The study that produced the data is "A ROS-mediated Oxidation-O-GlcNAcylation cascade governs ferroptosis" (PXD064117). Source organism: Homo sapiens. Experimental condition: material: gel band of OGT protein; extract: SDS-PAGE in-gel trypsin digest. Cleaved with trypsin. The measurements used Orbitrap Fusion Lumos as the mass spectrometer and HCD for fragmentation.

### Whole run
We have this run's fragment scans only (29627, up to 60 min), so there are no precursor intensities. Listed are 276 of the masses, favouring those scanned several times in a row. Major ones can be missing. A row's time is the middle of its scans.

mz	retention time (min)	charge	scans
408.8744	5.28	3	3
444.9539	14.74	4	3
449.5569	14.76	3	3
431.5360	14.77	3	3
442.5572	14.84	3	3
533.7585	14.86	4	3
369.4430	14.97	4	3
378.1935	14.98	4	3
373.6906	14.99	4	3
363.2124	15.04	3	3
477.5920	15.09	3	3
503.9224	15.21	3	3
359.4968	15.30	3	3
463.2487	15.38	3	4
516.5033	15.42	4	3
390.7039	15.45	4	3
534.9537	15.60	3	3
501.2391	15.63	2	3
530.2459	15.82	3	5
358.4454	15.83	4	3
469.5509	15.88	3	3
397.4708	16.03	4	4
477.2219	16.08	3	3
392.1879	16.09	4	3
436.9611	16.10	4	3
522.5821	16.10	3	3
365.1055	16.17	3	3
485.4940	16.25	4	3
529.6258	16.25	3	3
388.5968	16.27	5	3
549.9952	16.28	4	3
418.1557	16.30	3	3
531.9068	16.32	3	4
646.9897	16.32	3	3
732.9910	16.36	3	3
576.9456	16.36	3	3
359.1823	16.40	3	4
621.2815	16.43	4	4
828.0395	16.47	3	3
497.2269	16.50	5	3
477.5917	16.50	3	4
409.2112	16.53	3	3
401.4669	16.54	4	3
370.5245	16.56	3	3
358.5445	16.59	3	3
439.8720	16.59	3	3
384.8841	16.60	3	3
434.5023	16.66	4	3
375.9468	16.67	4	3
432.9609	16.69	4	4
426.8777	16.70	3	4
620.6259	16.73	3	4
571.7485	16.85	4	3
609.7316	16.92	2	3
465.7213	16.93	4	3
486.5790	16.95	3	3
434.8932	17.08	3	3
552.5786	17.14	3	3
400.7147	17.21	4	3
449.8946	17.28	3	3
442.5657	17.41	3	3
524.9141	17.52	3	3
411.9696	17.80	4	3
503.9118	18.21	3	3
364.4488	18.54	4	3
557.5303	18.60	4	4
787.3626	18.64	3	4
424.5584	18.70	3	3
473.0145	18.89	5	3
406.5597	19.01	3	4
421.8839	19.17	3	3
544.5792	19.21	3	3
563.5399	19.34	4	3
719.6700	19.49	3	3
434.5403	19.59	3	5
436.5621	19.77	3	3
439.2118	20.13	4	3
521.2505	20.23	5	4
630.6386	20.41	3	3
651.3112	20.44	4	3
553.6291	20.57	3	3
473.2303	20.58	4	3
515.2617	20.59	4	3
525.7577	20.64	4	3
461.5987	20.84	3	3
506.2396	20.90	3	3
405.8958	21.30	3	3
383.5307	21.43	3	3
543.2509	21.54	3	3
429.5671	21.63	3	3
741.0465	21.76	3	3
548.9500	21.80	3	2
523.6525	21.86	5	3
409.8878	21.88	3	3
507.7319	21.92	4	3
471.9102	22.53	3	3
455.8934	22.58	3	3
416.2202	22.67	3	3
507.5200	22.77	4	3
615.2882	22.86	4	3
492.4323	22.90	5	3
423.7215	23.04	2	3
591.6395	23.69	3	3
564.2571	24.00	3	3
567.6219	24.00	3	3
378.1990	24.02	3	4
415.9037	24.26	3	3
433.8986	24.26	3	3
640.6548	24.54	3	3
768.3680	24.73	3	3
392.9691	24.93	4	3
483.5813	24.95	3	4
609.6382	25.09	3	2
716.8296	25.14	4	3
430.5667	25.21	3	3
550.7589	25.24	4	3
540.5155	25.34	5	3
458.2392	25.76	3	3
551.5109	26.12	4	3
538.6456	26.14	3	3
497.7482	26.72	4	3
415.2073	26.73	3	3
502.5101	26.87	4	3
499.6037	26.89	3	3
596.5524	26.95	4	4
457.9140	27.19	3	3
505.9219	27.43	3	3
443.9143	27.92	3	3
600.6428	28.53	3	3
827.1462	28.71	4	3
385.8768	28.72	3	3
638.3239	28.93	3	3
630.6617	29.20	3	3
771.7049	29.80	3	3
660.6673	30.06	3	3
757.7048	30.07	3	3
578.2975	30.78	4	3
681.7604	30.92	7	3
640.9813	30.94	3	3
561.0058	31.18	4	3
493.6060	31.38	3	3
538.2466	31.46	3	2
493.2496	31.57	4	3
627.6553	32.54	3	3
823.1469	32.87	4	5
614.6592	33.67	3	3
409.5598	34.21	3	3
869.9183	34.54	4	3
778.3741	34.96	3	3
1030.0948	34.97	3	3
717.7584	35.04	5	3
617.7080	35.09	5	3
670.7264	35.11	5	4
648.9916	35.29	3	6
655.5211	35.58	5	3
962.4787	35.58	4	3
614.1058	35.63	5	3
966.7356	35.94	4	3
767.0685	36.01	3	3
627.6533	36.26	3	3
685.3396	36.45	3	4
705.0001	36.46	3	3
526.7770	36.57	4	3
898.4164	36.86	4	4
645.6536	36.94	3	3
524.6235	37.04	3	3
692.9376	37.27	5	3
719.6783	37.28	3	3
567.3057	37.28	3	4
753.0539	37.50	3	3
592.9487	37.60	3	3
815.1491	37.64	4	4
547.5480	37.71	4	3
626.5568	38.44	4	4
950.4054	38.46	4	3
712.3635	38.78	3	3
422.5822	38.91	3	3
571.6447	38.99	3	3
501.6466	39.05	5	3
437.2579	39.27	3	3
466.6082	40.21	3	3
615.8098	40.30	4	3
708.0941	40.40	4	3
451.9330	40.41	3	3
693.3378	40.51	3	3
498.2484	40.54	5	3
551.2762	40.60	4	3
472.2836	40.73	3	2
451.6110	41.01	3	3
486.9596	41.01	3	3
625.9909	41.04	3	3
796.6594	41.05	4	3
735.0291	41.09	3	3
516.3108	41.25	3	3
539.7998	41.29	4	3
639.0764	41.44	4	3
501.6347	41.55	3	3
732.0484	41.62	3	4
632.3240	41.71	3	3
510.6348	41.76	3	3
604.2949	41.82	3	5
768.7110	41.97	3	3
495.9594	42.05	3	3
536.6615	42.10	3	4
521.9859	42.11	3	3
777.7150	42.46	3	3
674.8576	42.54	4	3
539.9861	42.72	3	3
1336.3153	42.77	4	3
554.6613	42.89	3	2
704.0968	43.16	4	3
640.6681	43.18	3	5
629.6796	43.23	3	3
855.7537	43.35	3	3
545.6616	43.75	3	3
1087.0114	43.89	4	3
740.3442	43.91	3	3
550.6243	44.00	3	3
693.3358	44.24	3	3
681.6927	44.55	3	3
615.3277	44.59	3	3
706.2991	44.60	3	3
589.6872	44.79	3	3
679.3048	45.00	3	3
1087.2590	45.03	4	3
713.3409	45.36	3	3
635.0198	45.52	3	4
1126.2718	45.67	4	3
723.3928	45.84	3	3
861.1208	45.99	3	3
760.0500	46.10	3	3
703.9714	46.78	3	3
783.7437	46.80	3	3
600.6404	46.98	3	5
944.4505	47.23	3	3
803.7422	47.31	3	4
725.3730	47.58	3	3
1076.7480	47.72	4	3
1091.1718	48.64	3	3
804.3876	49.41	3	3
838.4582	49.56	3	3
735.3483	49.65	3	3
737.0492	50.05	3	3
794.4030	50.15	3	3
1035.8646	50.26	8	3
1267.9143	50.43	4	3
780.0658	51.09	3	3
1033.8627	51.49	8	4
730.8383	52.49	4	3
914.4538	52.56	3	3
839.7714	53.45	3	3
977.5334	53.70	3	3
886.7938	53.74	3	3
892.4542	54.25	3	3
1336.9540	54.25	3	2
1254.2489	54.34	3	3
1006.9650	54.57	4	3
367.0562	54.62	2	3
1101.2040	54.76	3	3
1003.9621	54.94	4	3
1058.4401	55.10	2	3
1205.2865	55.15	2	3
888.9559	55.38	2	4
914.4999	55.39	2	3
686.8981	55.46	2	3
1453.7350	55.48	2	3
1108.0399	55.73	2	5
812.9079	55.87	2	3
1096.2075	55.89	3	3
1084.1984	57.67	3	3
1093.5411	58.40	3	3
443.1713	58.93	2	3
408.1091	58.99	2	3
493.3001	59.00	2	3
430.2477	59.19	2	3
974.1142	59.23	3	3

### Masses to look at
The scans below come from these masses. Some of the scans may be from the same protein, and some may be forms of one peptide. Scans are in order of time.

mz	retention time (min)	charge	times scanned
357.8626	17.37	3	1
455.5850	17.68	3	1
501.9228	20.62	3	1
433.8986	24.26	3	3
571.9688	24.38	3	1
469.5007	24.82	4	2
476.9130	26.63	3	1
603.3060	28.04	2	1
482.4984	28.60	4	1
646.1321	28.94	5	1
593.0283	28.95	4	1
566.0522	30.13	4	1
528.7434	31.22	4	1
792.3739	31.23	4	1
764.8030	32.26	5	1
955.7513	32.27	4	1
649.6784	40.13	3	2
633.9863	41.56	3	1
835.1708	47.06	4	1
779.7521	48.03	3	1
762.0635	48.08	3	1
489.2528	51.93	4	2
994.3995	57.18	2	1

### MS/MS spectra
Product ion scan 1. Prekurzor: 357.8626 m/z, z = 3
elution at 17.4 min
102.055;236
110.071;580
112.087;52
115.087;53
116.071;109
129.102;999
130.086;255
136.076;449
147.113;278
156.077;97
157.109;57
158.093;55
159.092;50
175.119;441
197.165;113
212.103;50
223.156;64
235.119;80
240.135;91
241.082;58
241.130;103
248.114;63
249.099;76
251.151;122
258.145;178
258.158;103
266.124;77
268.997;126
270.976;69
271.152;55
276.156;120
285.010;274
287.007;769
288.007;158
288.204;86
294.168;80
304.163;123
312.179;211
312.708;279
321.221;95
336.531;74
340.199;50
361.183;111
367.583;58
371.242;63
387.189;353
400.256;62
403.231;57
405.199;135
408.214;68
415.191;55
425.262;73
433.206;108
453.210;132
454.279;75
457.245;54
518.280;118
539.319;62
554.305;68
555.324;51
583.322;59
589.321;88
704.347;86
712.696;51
Hits: {"TRLM[Oxidation]ELHR": "almost certain"}
From: Spectrin alpha chain, non-erythrocytic 1 (SPTAN1, Q13813)
Annotated peaks: 102.055 imm. E | 110.071 imm. H | 112.087 imm. R-NH3 | 157.109 y1-H2O | 158.093 y1-NH3 | 175.119 y1 | 241.130 b2-NH3 | 258.158 b2 | 294.168 y2-H2O | 312.179 y2 | 336.531 parent-CH4SO+++ | 371.242 b3 | 425.262 y3 | 454.279 b4-CH4SO | 518.280 b4 | 554.305 y4 | 583.322 b5-CH4SO

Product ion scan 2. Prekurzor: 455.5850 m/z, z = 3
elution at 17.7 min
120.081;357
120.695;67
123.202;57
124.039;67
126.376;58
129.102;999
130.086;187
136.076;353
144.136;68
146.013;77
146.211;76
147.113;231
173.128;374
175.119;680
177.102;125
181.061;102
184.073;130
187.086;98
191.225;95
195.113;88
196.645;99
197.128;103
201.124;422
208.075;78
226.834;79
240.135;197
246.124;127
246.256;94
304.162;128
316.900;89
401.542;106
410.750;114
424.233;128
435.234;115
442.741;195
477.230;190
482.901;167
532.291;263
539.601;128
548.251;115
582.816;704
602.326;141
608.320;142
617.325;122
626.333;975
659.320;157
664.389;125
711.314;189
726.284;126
Hits: {"LSTQDRPAAIHR": "almost certain"}
From: Protein cordon-bleu (COBL, O75128)
Annotated peaks: 173.128 a2 | 175.119 y1 | 201.124 b2 | 240.135 int PAA | 410.750 y7++ | 532.291 y9++ | 582.816 y10++ | 617.325 y11-H2O++ | 626.333 y11++ | 664.389 y6

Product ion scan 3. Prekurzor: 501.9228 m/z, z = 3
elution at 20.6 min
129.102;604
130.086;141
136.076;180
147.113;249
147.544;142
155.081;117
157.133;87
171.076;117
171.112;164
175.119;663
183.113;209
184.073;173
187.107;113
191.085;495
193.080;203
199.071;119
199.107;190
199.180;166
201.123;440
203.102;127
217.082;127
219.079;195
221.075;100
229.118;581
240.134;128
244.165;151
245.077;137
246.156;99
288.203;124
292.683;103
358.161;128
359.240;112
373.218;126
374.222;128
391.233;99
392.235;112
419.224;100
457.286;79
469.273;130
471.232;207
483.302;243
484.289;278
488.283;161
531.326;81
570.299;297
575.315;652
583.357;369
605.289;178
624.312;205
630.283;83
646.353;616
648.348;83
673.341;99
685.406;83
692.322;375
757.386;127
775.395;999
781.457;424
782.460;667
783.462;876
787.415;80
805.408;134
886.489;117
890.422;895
Hits: {"EEVVGLTETSSQPK": "about even", "ESGSEKPSEDVLVK": "less likely"}
From: B-lymphocyte antigen CD20 (MS4A1, P11836), if the peptide is right
Annotated peaks (top candidate): 129.102 y1-H2O | 130.086 y1-NH3 | 147.113 y1 | 244.165 y2 | 358.161 b3
Likely also present: RDQAVMISGESGAGK, 3+, precursor 502.58. Ions: 419.224 y5 | 471.232 b4 | 570.299 b5 | 605.289 y7 | 692.322 y8 | 805.408 y9

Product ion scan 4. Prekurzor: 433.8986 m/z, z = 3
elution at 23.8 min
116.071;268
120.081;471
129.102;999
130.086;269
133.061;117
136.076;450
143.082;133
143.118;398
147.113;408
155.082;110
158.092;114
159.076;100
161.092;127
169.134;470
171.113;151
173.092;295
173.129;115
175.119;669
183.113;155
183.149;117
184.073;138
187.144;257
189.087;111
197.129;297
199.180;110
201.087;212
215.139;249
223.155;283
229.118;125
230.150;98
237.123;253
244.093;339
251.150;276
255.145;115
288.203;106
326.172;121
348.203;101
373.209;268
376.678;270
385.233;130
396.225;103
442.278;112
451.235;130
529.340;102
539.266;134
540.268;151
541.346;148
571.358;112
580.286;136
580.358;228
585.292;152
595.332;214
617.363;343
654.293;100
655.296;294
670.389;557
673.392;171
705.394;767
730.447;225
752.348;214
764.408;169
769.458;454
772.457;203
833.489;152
Hits: {"STPLHLAAGYNR": "highly likely"}
From: Poly [ADP-ribose] polymerase tankyrase-2 (TNKS2, Q9H2K2) (or a close relative)
Annotated peaks: 136.076 imm. Y | 158.092 y1-NH3 | 161.092 a2 | 175.119 y1 | 189.087 b2 | 396.225 b8++ | 451.235 y8++ | 580.286 y5 | 764.408 y7

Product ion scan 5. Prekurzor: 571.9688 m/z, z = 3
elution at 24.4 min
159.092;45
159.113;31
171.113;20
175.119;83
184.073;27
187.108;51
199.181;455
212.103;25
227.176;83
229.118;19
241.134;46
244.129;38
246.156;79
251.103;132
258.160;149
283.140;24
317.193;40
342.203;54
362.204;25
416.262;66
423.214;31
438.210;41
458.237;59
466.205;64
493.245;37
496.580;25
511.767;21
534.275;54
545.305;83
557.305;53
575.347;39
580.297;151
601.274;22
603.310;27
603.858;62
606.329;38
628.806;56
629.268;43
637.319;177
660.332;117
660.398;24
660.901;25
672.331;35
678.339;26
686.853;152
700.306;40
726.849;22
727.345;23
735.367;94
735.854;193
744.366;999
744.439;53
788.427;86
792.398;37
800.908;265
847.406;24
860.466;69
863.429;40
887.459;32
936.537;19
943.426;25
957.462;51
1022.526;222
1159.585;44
Hits: {"LIDVNHYAKDEVAAR": "almost certain"}
From: Spectrin alpha chain, non-erythrocytic 1 (SPTAN1, Q13813)
Annotated peaks: 171.113 int VA | 175.119 y1 | 199.181 a2 | 227.176 b2 | 229.118 int ID | 244.129 int KD | 246.156 y2 | 317.193 y3 | 342.203 b3 | 416.262 y4 | 458.237 y12+++ | 466.205 int DVNH | 496.580 y13+++ | 511.767 y9++ | 534.275 y14+++ | 545.305 y5 | 580.297 y10++ | 628.806 y11-NH3++ | 637.319 y11++ | 660.332 y6 | 678.339 y12-NH3++ | 686.853 y12++ | 735.367 y13-H2O++ | 735.854 y13-NH3++ | 744.366 y13++ | 788.427 y7 | 792.398 y14-NH3++ | 800.908 y14++ | 1022.526 y9 | 1159.585 y10

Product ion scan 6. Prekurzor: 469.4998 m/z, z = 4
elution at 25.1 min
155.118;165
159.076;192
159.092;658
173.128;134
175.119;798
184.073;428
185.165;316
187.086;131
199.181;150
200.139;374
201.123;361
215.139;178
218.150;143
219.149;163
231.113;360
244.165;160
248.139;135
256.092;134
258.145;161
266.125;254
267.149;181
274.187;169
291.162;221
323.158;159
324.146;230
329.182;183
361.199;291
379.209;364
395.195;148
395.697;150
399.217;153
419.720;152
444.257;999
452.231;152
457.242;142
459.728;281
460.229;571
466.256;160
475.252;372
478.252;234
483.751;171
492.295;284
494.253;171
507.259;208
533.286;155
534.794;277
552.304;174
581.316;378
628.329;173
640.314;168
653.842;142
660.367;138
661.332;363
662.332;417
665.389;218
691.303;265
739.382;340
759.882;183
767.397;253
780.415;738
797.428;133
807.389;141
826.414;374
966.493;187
Hits: {"HQLLEADISAHEDRLK": "highly likely"}
From: Spectrin alpha chain, non-erythrocytic 1 (SPTAN1, Q13813)
Annotated peaks: 200.139 y3-NH3++ | 266.125 b2 | 361.199 b3-H2O | 379.209 b3 | 395.195 b7-H2O++ | 395.697 b7-H2O++ M+1 | 399.217 y6++ | 452.231 b8-NH3++ | 478.252 y8++ | 492.295 b4 | 534.794 y9++ | 660.367 y5 | 797.428 y6

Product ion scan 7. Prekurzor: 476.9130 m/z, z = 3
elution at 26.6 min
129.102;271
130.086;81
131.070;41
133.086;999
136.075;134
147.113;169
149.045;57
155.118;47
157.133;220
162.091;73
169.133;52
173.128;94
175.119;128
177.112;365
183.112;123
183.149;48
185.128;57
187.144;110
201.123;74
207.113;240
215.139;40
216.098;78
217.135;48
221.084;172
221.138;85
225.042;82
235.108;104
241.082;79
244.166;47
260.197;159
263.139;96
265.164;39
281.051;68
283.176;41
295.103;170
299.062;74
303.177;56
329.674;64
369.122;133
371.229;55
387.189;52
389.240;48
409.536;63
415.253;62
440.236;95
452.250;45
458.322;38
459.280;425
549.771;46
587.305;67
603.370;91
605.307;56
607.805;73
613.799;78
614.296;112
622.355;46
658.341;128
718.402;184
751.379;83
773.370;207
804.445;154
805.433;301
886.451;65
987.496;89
Hits: {"ALQETIDAFHQR": "almost certain"}
From: FYVE, RhoGEF and PH domain-containing protein 4 (FGD4, Q96M96)
Annotated peaks: 157.133 a2 | 175.119 y1 | 185.128 b2 | 303.177 y2 | 329.674 y5++ | 387.189 y6++ | 440.236 y3 | 549.771 y9-H2O++ | 587.305 y4 | 613.799 y10-H2O++ | 614.296 y10-NH3++ | 658.341 y5 | 773.370 y6 | 886.451 y7 | 987.496 y8

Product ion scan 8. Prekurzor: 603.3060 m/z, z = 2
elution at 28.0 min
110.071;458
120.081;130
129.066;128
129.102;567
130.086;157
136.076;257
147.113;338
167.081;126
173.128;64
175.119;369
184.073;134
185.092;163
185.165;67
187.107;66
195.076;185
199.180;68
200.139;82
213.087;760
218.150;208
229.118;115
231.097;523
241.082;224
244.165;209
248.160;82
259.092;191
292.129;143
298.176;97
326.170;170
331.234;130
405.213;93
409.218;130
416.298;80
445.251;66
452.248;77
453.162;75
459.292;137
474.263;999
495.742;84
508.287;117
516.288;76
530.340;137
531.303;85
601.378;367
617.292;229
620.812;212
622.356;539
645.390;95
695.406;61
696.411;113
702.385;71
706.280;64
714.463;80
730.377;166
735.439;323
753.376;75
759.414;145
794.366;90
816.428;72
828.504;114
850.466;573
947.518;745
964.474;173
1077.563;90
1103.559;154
Hits: {"EEPDIYQIAK": "almost certain"}
From: Tight junction protein 1 (TJP1, Q07157)
Annotated peaks: 129.102 y1-H2O | 130.086 y1-NH3 | 136.076 imm. Y | 147.113 y1 | 185.092 int PD-CO | 200.139 y2-H2O | 213.087 int PD | 218.150 y2 | 229.118 int DI | 231.097 a2 | 241.082 b2-H2O | 259.092 b2 | 292.129 int YQ | 326.170 int PDI | 331.234 y3 | 405.213 int IYQ | 453.162 b4-H2O | 459.292 y4 | 474.263 y8++ | 617.292 int PDIYQ | 622.356 y5 | 730.377 int PDIYQI | 735.439 y6 | 850.466 y7 | 947.518 y8
Likely also present: RNFILDQTNVSAAAQR, 3+, precursor 601.99. Ions: 175.119 y1 | 445.251 y4 | 516.288 y5 | 531.303 b4 | 702.385 y7 | 759.414 b6 | 816.428 y8

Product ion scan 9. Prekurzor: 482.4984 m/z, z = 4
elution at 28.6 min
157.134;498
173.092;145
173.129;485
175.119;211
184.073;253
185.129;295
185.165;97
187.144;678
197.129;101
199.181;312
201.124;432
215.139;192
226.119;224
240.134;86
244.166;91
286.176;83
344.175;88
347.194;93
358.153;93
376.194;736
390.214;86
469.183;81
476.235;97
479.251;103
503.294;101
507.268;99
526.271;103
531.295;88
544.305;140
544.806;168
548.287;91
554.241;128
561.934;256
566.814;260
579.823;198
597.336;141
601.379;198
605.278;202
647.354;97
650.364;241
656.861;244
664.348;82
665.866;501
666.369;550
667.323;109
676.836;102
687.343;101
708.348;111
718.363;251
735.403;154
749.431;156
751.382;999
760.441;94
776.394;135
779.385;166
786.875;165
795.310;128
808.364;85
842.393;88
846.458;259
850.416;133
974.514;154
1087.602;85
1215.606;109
Hits: {"LLQGYHPNDIEKEWGK": "highly likely"}
From: Dystonin (DST, Q03001)
Annotated peaks: 199.181 a2 | 390.214 y3 | 647.354 y5 | 676.836 y11++ | 776.394 y6 | 786.875 y13++ | 842.393 y14-NH3++ | 1215.606 y10
Likely also present: LATALQKLEEAEK, 3+, precursor 481.94. Ions: 185.129 b2 | 286.176 b3 | 347.194 y3 | 476.235 y4 | 605.278 y5 | 718.363 y6 | 846.458 y7 | 974.514 y8 | 1087.602 y9

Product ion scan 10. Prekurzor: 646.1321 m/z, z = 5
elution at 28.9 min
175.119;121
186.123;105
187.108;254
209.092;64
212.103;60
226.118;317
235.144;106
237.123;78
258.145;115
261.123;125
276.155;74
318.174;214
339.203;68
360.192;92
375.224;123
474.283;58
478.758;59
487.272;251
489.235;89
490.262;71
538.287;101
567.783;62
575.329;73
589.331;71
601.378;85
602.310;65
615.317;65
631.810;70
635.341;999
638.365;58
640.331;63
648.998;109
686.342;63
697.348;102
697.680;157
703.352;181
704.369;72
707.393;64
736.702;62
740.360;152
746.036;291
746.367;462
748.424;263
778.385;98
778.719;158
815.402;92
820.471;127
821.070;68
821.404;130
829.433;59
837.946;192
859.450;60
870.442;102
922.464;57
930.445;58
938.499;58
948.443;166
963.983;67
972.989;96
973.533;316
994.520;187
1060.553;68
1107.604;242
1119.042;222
Hits: {"QPAVSHPGHRPDKEPNLTYEPQLPYVEK": "highly likely"}
From: Tight junction protein 1 (TJP1, Q07157)
Annotated peaks: 187.108 int VS | 209.092 b2-NH3 | 212.103 int PN | 226.118 b2 | 258.145 y2-H2O | 261.123 int PY | 276.155 y2 | 318.174 y5++ | 339.203 int PQL | 360.192 int PYV | 375.224 y3 | 478.758 y8-NH3++ | 487.272 y8++ | 489.235 int PYVE | 538.287 y4 | 602.310 b6-H2O | 631.810 b12-NH3++ | 635.341 y5 | 704.369 b13++ | 748.424 y6 | 859.450 y7-NH3 | 922.464 b17-NH3++ | 972.989 b18-NH3++ | 973.533 y8 | 1119.042 b20-NH3++

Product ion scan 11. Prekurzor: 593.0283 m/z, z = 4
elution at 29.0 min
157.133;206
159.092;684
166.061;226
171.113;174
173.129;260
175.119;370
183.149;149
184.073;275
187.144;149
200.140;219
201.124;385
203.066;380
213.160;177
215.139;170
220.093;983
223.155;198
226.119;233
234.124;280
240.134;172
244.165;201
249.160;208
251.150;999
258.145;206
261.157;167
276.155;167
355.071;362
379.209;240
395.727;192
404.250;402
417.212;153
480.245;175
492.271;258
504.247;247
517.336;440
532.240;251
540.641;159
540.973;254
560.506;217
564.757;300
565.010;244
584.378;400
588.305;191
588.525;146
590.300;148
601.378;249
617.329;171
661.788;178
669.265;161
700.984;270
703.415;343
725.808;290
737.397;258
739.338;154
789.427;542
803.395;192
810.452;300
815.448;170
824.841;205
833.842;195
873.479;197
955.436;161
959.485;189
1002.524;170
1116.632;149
Hits: {"LHQFFRDM[Oxidation]DDEESWIKEK": "highly likely"}
From: Spectrin alpha chain, non-erythrocytic 1 (SPTAN1, Q13813)
Annotated peaks: 159.092 imm. W | 223.155 a2 | 251.150 b2 | 258.145 y2-H2O | 276.155 y2 | 379.209 b3 | 395.727 y6++ | 404.250 y3 | 517.336 y4 | 564.757 y17++++ | 565.010 y17++++ M+1 | 588.525 parent-H2O++++ | 703.415 y5 | 725.808 b11++ | 824.841 b13-H2O++ | 833.842 b13++

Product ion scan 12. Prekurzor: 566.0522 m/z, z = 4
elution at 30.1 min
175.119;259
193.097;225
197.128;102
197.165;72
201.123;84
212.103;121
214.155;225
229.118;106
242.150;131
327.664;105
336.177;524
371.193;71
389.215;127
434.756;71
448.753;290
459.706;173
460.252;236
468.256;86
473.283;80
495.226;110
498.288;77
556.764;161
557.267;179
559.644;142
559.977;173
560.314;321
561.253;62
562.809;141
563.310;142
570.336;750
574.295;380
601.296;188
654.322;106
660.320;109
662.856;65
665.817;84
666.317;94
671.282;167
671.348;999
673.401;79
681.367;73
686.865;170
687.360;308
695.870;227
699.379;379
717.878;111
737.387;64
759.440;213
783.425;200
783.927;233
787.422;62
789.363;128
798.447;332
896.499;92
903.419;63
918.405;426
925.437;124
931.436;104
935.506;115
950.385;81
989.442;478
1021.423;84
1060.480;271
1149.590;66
Hits: {"QIIDQDKHALLDVTPNAVDR": "highly likely"}
From: Tight junction protein 1 (TJP1, Q07157)
Annotated peaks: 175.119 y1 | 214.155 a2 | 242.150 b2 | 327.664 y6-NH3++ | 336.177 y6++ | 389.215 y3 | 460.252 y4 | 557.267 y5-NH3 | 563.310 b15+++ | 574.295 y5 | 654.322 y6-NH3 | 671.348 y6 | 686.865 b12-H2O++ | 687.360 b12-NH3++ | 695.870 b12++ | 787.422 b14-NH3++
Likely also present: KIQELFHVEPGLQR, 3+, precursor 565.32. Ions: 473.283 y4 | 570.336 y5 | 699.379 y6 | 759.440 b6 | 798.447 y7 | 896.499 b7 | 935.506 y8

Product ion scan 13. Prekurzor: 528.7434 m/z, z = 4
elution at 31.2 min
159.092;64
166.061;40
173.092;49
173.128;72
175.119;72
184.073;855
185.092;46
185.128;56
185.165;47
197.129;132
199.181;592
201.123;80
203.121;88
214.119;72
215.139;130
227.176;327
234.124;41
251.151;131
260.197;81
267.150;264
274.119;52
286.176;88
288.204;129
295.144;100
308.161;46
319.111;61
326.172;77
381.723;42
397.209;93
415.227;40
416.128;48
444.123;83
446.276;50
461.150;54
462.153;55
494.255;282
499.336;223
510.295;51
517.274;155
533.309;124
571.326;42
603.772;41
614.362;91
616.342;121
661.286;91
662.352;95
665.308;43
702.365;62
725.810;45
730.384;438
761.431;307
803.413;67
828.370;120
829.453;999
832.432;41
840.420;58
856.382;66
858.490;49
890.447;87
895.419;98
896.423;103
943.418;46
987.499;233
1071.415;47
Compared with scan 11, the neutral mass is about 257.14 Da lighter. Shared peaks include that scan's b2 and b11++. Shifted by that mass: that scan's y4 to 260.197 (y2 here), y5 to 446.276 (y3 here).
Hits: {"LHQFFRDM[Oxidation]DDEESWIK": "almost certain"}
From: Spectrin alpha chain, non-erythrocytic 1 (SPTAN1, Q13813)
Annotated peaks: 159.092 imm. W | 251.151 b2 | 260.197 y2 | 415.227 b6++ | 446.276 y3 | 461.150 int DEES | 533.309 y4 | 603.772 b9++ | 661.286 b10++ | 662.352 y5 | 725.810 b11++ | 829.453 b6

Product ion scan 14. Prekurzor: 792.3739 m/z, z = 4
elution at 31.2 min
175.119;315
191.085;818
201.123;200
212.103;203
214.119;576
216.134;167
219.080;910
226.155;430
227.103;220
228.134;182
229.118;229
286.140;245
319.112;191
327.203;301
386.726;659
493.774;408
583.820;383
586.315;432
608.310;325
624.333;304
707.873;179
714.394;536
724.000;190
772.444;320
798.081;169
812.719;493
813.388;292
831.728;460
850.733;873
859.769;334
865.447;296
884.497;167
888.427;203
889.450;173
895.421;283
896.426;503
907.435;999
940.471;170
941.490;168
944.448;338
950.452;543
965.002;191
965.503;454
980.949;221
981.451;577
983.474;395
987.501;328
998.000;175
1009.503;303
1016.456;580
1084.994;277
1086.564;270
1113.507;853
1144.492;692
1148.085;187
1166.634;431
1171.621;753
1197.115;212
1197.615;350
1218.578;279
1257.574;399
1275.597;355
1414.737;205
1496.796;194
Hits: {"SMVEGLGGPLGHAGEESEVDNDVDSPGSLRR": "almost certain"}
From: Rho guanine nucleotide exchange factor 26 (ARHGEF26, Q96DR7)
Annotated peaks: 175.119 y1 | 191.085 a2 | 201.123 int SL | 212.103 int GGP | 219.080 b2 | 228.134 int GLG | 229.118 int VE | 286.140 int VEG | 386.726 y7++ | 493.774 y9++ | 608.310 y11++ | 772.444 y7 | 812.719 y23+++ | 831.728 y24+++ | 850.733 y25+++ | 888.427 y26+++ | 907.435 y27+++ | 950.452 y28+++ | 980.949 y18++ | 983.474 y29+++ | 1016.456 y19++ | 1084.994 y20++ | 1113.507 y21++ | 1218.578 y23++ | 1275.597 y25++

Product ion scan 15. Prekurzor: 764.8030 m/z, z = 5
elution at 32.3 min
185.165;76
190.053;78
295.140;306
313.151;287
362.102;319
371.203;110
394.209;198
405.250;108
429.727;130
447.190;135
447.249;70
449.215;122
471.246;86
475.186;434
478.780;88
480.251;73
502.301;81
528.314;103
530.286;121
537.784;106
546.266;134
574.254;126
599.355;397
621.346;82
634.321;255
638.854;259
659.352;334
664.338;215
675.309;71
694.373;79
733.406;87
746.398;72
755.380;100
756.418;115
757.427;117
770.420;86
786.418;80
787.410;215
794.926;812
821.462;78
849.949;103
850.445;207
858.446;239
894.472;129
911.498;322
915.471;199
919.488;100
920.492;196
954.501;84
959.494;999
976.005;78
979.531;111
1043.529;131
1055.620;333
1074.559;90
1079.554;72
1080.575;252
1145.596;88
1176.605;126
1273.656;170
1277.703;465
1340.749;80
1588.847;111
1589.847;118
Hits: {"RYEPIQATPPPPPLPSQYAQPSQPVTSASLHIHSK": "highly likely"}
From: Tight junction protein 1 (TJP1, Q07157)
Annotated peaks: 295.140 int PSQ-H2O | 313.151 int PSQ | 371.203 y3 | 394.209 b6++ | 405.250 int PPPL | 429.727 b7++ | 449.215 b3 | 471.246 b8-H2O++ | 480.251 b8++ | 502.301 int PPPPL | 530.286 y15+++ | 546.266 b4 | 599.355 int PPPPPL | 621.346 y5 | 638.854 y12++ | 659.352 b5 | 675.309 int PSQYAQ | 694.373 y13-NH3++ | 746.398 y14++ | 770.420 b14-H2O++ | 786.418 y15-NH3++ | 787.410 b6 | 794.926 y15++ | 821.462 y7 | 849.949 y16-H2O++ | 850.445 y16-NH3++ | 858.446 b7 | 894.472 y17++ | 954.501 y27+++ | 959.494 b8 | 976.005 y18++ | 979.531 y9 | 1080.575 y10 | 1588.847 y15 | 1589.847 y15 M+1

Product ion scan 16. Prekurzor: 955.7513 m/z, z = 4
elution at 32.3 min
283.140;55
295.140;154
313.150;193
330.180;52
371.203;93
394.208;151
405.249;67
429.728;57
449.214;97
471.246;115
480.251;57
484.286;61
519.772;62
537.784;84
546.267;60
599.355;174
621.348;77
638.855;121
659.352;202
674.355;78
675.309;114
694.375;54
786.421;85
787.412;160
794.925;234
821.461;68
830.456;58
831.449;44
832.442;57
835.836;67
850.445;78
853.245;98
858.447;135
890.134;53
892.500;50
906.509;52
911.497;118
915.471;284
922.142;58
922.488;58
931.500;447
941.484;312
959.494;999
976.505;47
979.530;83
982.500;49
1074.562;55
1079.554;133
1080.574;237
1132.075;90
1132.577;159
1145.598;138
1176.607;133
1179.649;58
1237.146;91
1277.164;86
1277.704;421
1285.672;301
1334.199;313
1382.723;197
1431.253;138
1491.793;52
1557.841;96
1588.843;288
Same neutral mass as scan 15, at another charge and at about the same time. The peaks in common include that scan's y3, y5, y7, y9, y10, y12++, y15 and y15++.
Hits: {"RYEPIQATPPPPPLPSQYAQPSQPVTSASLHIHSK": "almost certain"}
From: Tight junction protein 1 (TJP1, Q07157)
Annotated peaks: 295.140 int PSQ-H2O | 313.150 int PSQ | 330.180 b5++ | 371.203 y3 | 394.208 b6++ | 405.249 int PPPL | 429.728 b7++ | 449.214 b3 | 471.246 b8-H2O++ | 480.251 b8++ | 484.286 y4 | 519.772 b9-H2O++ | 546.267 b4 | 599.355 int PPPPPL | 621.348 y5 | 638.855 y12++ | 659.352 b5 | 674.355 b12++ | 675.309 int PSQYAQ | 694.375 y13-NH3++ | 787.412 b6 | 794.925 y15++ | 821.461 y7 | 830.456 a7 | 850.445 y16-NH3++ | 858.447 b7 | 892.500 y8 | 931.500 a8 | 941.484 b8-H2O | 959.494 b8 | 979.530 y9 | 1080.574 y10 | 1132.075 y21++ | 1132.577 y21++ M+1 | 1179.649 y11 | 1237.146 y23++ | 1277.164 y24-NH3++ | 1285.672 y24++ | 1334.199 y25++ | 1382.723 y26++ | 1431.253 y27++ | 1491.793 y14 | 1557.841 b14 | 1588.843 y15

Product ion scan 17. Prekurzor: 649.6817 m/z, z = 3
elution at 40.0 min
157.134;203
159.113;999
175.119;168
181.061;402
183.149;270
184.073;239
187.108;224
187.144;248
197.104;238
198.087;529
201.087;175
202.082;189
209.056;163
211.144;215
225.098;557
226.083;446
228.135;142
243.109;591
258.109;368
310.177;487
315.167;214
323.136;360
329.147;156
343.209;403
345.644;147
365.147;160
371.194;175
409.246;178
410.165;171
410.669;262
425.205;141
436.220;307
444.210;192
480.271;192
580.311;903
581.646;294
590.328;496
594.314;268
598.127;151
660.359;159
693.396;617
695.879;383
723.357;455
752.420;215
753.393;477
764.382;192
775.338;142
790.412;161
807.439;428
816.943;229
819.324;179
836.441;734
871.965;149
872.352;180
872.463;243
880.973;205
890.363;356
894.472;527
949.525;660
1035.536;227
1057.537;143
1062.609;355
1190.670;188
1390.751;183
Hits: {"SVQEIAEQLLLENHPAR": "almost certain"}
From: Dystonin (DST, Q03001)
Annotated peaks: 159.113 a2 | 175.119 y1 | 187.108 b2 | 315.167 b3 | 329.147 int AEQ | 343.209 y3 | 371.194 int QEI | 444.210 b4 | 480.271 y4 | 594.314 y5 | 660.359 y11++ | 695.879 y12++ | 723.357 y6 | 752.420 y13++ | 816.943 y14++ | 836.441 y7 | 871.965 y15-H2O++ | 872.463 y15-NH3++ | 880.973 y15++ | 949.525 y8 | 1062.609 y9 | 1190.670 y10 | 1390.751 y12

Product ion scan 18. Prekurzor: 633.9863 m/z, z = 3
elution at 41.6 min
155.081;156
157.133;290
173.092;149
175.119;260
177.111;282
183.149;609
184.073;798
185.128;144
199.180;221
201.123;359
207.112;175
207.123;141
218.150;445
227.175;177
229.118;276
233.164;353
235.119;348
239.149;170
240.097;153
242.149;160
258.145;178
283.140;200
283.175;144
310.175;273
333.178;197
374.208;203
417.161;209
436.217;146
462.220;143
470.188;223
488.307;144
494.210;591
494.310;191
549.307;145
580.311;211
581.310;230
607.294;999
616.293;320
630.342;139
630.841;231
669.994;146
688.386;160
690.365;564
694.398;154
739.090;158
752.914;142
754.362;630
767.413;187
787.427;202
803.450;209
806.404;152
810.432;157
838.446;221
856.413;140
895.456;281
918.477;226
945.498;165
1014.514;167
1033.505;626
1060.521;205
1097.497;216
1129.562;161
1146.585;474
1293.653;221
Hits: {"HQNNIFIDDISDIVEK": "almost certain"}
From: Rho guanine nucleotide exchange factor 26 (ARHGEF26, Q96DR7)
Annotated peaks: 258.145 y2-H2O | 488.307 y4 | 494.210 b4 | 607.294 b5 | 690.365 y6 | 754.362 b6 | 803.450 y7 | 918.477 y8 | 1033.505 y9 | 1097.497 b9 | 1129.562 y10-NH3 | 1146.585 y10 | 1293.653 y11

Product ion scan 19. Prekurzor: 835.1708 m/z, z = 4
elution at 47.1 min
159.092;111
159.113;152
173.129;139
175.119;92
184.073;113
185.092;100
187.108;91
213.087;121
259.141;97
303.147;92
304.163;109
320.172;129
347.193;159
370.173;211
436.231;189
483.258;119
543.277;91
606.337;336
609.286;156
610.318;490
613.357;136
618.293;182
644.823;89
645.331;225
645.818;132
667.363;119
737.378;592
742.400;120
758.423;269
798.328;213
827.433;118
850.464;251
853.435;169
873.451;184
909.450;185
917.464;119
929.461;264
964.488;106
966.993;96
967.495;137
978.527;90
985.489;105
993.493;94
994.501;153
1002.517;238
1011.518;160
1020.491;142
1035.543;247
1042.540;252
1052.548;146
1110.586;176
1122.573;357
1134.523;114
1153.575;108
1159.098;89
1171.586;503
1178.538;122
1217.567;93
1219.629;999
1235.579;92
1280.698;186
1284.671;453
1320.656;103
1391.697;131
Hits: {"YRPDLIDM[Oxidation]NTVAVQSNLANLEHAFYVAEK": "almost certain"}
From: Dystonin (DST, Q03001)
Annotated peaks: 303.147 b2-NH3 | 320.172 b2 | 347.193 y3 | 609.286 b10-H2O++ | 618.293 b10++ | 645.331 b5 | 758.423 b6 | 827.433 y7 | 853.435 y15++ | 873.451 b7 | 917.464 y16++ | 964.488 y8 | 966.993 y17++ | 967.495 y17++ M+1 | 1002.517 y18++ | 1020.491 b8 | 1134.523 b9 | 1217.567 b10-H2O | 1235.579 b10 | 1320.656 y11 | 1391.697 y12
Likely also present: SVDQLEKEIELPSGQLMGLFNR, 3+, precursor 835.10. Ions: 175.119 y1 | 187.108 b2 | 436.231 y3 | 543.277 b5 | 606.337 y5 | 737.378 y6 | 850.464 y7 | 929.461 b8 | 978.527 y8 | 1035.543 y9 | 1042.540 b9 | 1122.573 y10 | 1171.586 b10 | 1219.629 y11 | 1284.671 b11

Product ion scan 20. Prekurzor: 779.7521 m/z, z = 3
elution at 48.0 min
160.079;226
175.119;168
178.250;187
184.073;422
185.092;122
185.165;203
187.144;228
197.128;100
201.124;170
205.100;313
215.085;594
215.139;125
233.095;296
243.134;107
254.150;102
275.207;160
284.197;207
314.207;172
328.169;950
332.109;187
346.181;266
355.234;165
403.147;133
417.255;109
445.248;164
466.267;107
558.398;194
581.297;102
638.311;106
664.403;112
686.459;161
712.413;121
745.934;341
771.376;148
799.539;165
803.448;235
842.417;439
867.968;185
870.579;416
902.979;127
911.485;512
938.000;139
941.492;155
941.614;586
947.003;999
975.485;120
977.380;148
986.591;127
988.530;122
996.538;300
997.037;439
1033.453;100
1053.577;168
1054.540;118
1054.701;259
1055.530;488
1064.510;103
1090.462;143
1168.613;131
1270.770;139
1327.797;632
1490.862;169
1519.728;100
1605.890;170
Hits: {"MTLVASEDYGDTLAAIQGLLKK": "almost certain"}
From: Spectrin alpha chain, non-erythrocytic 1 (SPTAN1, Q13813)
Annotated peaks: 187.144 int TL-CO | 197.128 int TL-H2O | 205.100 a2 | 215.085 b2-H2O | 215.139 int TL | 233.095 b2 | 275.207 y2 | 284.197 int LVA | 314.207 int TLV | 328.169 b3-H2O | 332.109 int SED | 346.181 b3 | 403.147 int ASED | 417.255 a4 | 445.248 b4 | 558.398 y5 | 664.403 y13++ | 686.459 y6 | 745.934 y14++ | 799.539 y7 | 803.448 y15++ | 867.968 y16++ | 870.579 y8 | 902.979 y17-NH3++ | 911.485 y17++ | 938.000 y18-H2O++ | 941.614 y9 | 947.003 y18++ | 996.538 y19++ | 997.037 y19++ M+1 | 1054.701 y10 | 1270.770 y12 | 1327.797 y13 | 1490.862 y14 | 1605.890 y15

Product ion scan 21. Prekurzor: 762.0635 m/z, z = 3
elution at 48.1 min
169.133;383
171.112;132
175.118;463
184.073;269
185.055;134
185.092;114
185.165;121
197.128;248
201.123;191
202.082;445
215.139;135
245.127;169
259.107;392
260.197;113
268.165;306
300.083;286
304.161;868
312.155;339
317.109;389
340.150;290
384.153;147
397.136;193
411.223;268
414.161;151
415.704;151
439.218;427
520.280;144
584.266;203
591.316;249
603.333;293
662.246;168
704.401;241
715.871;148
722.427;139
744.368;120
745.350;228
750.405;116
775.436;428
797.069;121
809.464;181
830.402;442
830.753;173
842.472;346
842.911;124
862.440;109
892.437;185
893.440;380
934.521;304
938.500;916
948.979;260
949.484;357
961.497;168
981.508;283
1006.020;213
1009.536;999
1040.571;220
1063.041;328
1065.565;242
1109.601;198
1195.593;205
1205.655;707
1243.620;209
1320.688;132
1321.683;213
Hits: unassigned

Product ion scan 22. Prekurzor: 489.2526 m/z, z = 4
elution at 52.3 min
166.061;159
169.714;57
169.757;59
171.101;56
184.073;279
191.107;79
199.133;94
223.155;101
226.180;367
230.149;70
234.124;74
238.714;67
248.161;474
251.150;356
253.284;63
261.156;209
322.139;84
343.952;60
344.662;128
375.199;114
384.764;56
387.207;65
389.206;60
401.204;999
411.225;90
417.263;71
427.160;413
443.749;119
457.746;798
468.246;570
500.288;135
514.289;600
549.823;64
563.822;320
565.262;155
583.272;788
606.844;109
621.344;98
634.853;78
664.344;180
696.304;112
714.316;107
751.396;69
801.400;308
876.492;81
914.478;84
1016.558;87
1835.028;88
Hits: not identified

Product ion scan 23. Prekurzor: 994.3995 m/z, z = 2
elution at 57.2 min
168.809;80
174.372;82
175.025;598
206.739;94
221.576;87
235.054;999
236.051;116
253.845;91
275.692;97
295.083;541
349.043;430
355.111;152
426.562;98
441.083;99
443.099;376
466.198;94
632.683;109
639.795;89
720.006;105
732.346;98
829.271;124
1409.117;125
Hits: {"M[Oxidation]M[Oxidation]EGLDDGPDFLSEEDR": "about even"}
From: Sorting nexin-6 (SNX6, Q9UNH7), if the peptide is right
Annotated peaks: 295.083 b2

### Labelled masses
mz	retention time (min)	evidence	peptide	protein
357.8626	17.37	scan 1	TRLM[Oxidation]ELHR	SPTAN1
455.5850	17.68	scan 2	LSTQDRPAAIHR	COBL
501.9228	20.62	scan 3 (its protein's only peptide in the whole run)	EEVVGLTETSSQPK (uncertain)	MS4A1, if the peptide is right (rests on one peptide)
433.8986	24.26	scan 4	STPLHLAAGYNR	TNKS2 (or a close relative)
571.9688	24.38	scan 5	LIDVNHYAKDEVAAR	SPTAN1
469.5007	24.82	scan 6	HQLLEADISAHEDRLK	SPTAN1
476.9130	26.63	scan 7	ALQETIDAFHQR	FGD4
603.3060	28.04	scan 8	EEPDIYQIAK	TJP1
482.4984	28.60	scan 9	LLQGYHPNDIEKEWGK	DST
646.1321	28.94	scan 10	QPAVSHPGHRPDKEPNLTYEPQLPYVEK	TJP1
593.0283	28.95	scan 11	LHQFFRDM[Oxidation]DDEESWIKEK	SPTAN1
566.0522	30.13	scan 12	QIIDQDKHALLDVTPNAVDR	TJP1
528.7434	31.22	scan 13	LHQFFRDM[Oxidation]DDEESWIK	SPTAN1
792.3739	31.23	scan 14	SMVEGLGGPLGHAGEESEVDNDVDSPGSLRR	ARHGEF26
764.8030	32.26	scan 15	RYEPIQATPPPPPLPSQYAQPSQPVTSASLHIHSK	TJP1
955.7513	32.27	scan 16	RYEPIQATPPPPPLPSQYAQPSQPVTSASLHIHSK	TJP1
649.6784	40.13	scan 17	SVQEIAEQLLLENHPAR	DST
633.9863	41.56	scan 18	HQNNIFIDDISDIVEK	ARHGEF26
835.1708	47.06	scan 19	YRPDLIDM[Oxidation]NTVAVQSNLANLEHAFYVAEK	DST
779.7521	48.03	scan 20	MTLVASEDYGDTLAAIQGLLKK	SPTAN1
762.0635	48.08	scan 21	no label	-
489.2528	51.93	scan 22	no label	-
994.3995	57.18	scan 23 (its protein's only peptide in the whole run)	M[Oxidation]M[Oxidation]EGLDDGPDFLSEEDR (uncertain)	SNX6, if the peptide is right (rests on one peptide)

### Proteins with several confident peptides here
- Scans 1, 5, 6, 11, 13 and 20: 6 peptides of Spectrin alpha chain, non-erythrocytic 1 (SPTAN1, Q13813). These scans cover residues 122-129, 638-652, 1700-1715, 1766-1783 and 1890-1911 of its 2472 residues.
- Scans 8, 10, 12, 15 and 16: 4 peptides of Tight junction protein 1 (TJP1, Q07157). These scans cover residues 664-673, 696-715, 1021-1048 and 1418-1452 of its 1748 residues.
- Scans 9, 17 and 19: 3 peptides of Dystonin (DST, Q03001). These scans cover residues 193-221, 349-364 and 757-773 of its 7570 residues.
- Scans 14 and 18: 2 peptides of Rho guanine nucleotide exchange factor 26 (ARHGEF26, Q96DR7). These scans cover residues 280-310 and 505-520 of its 871 residues.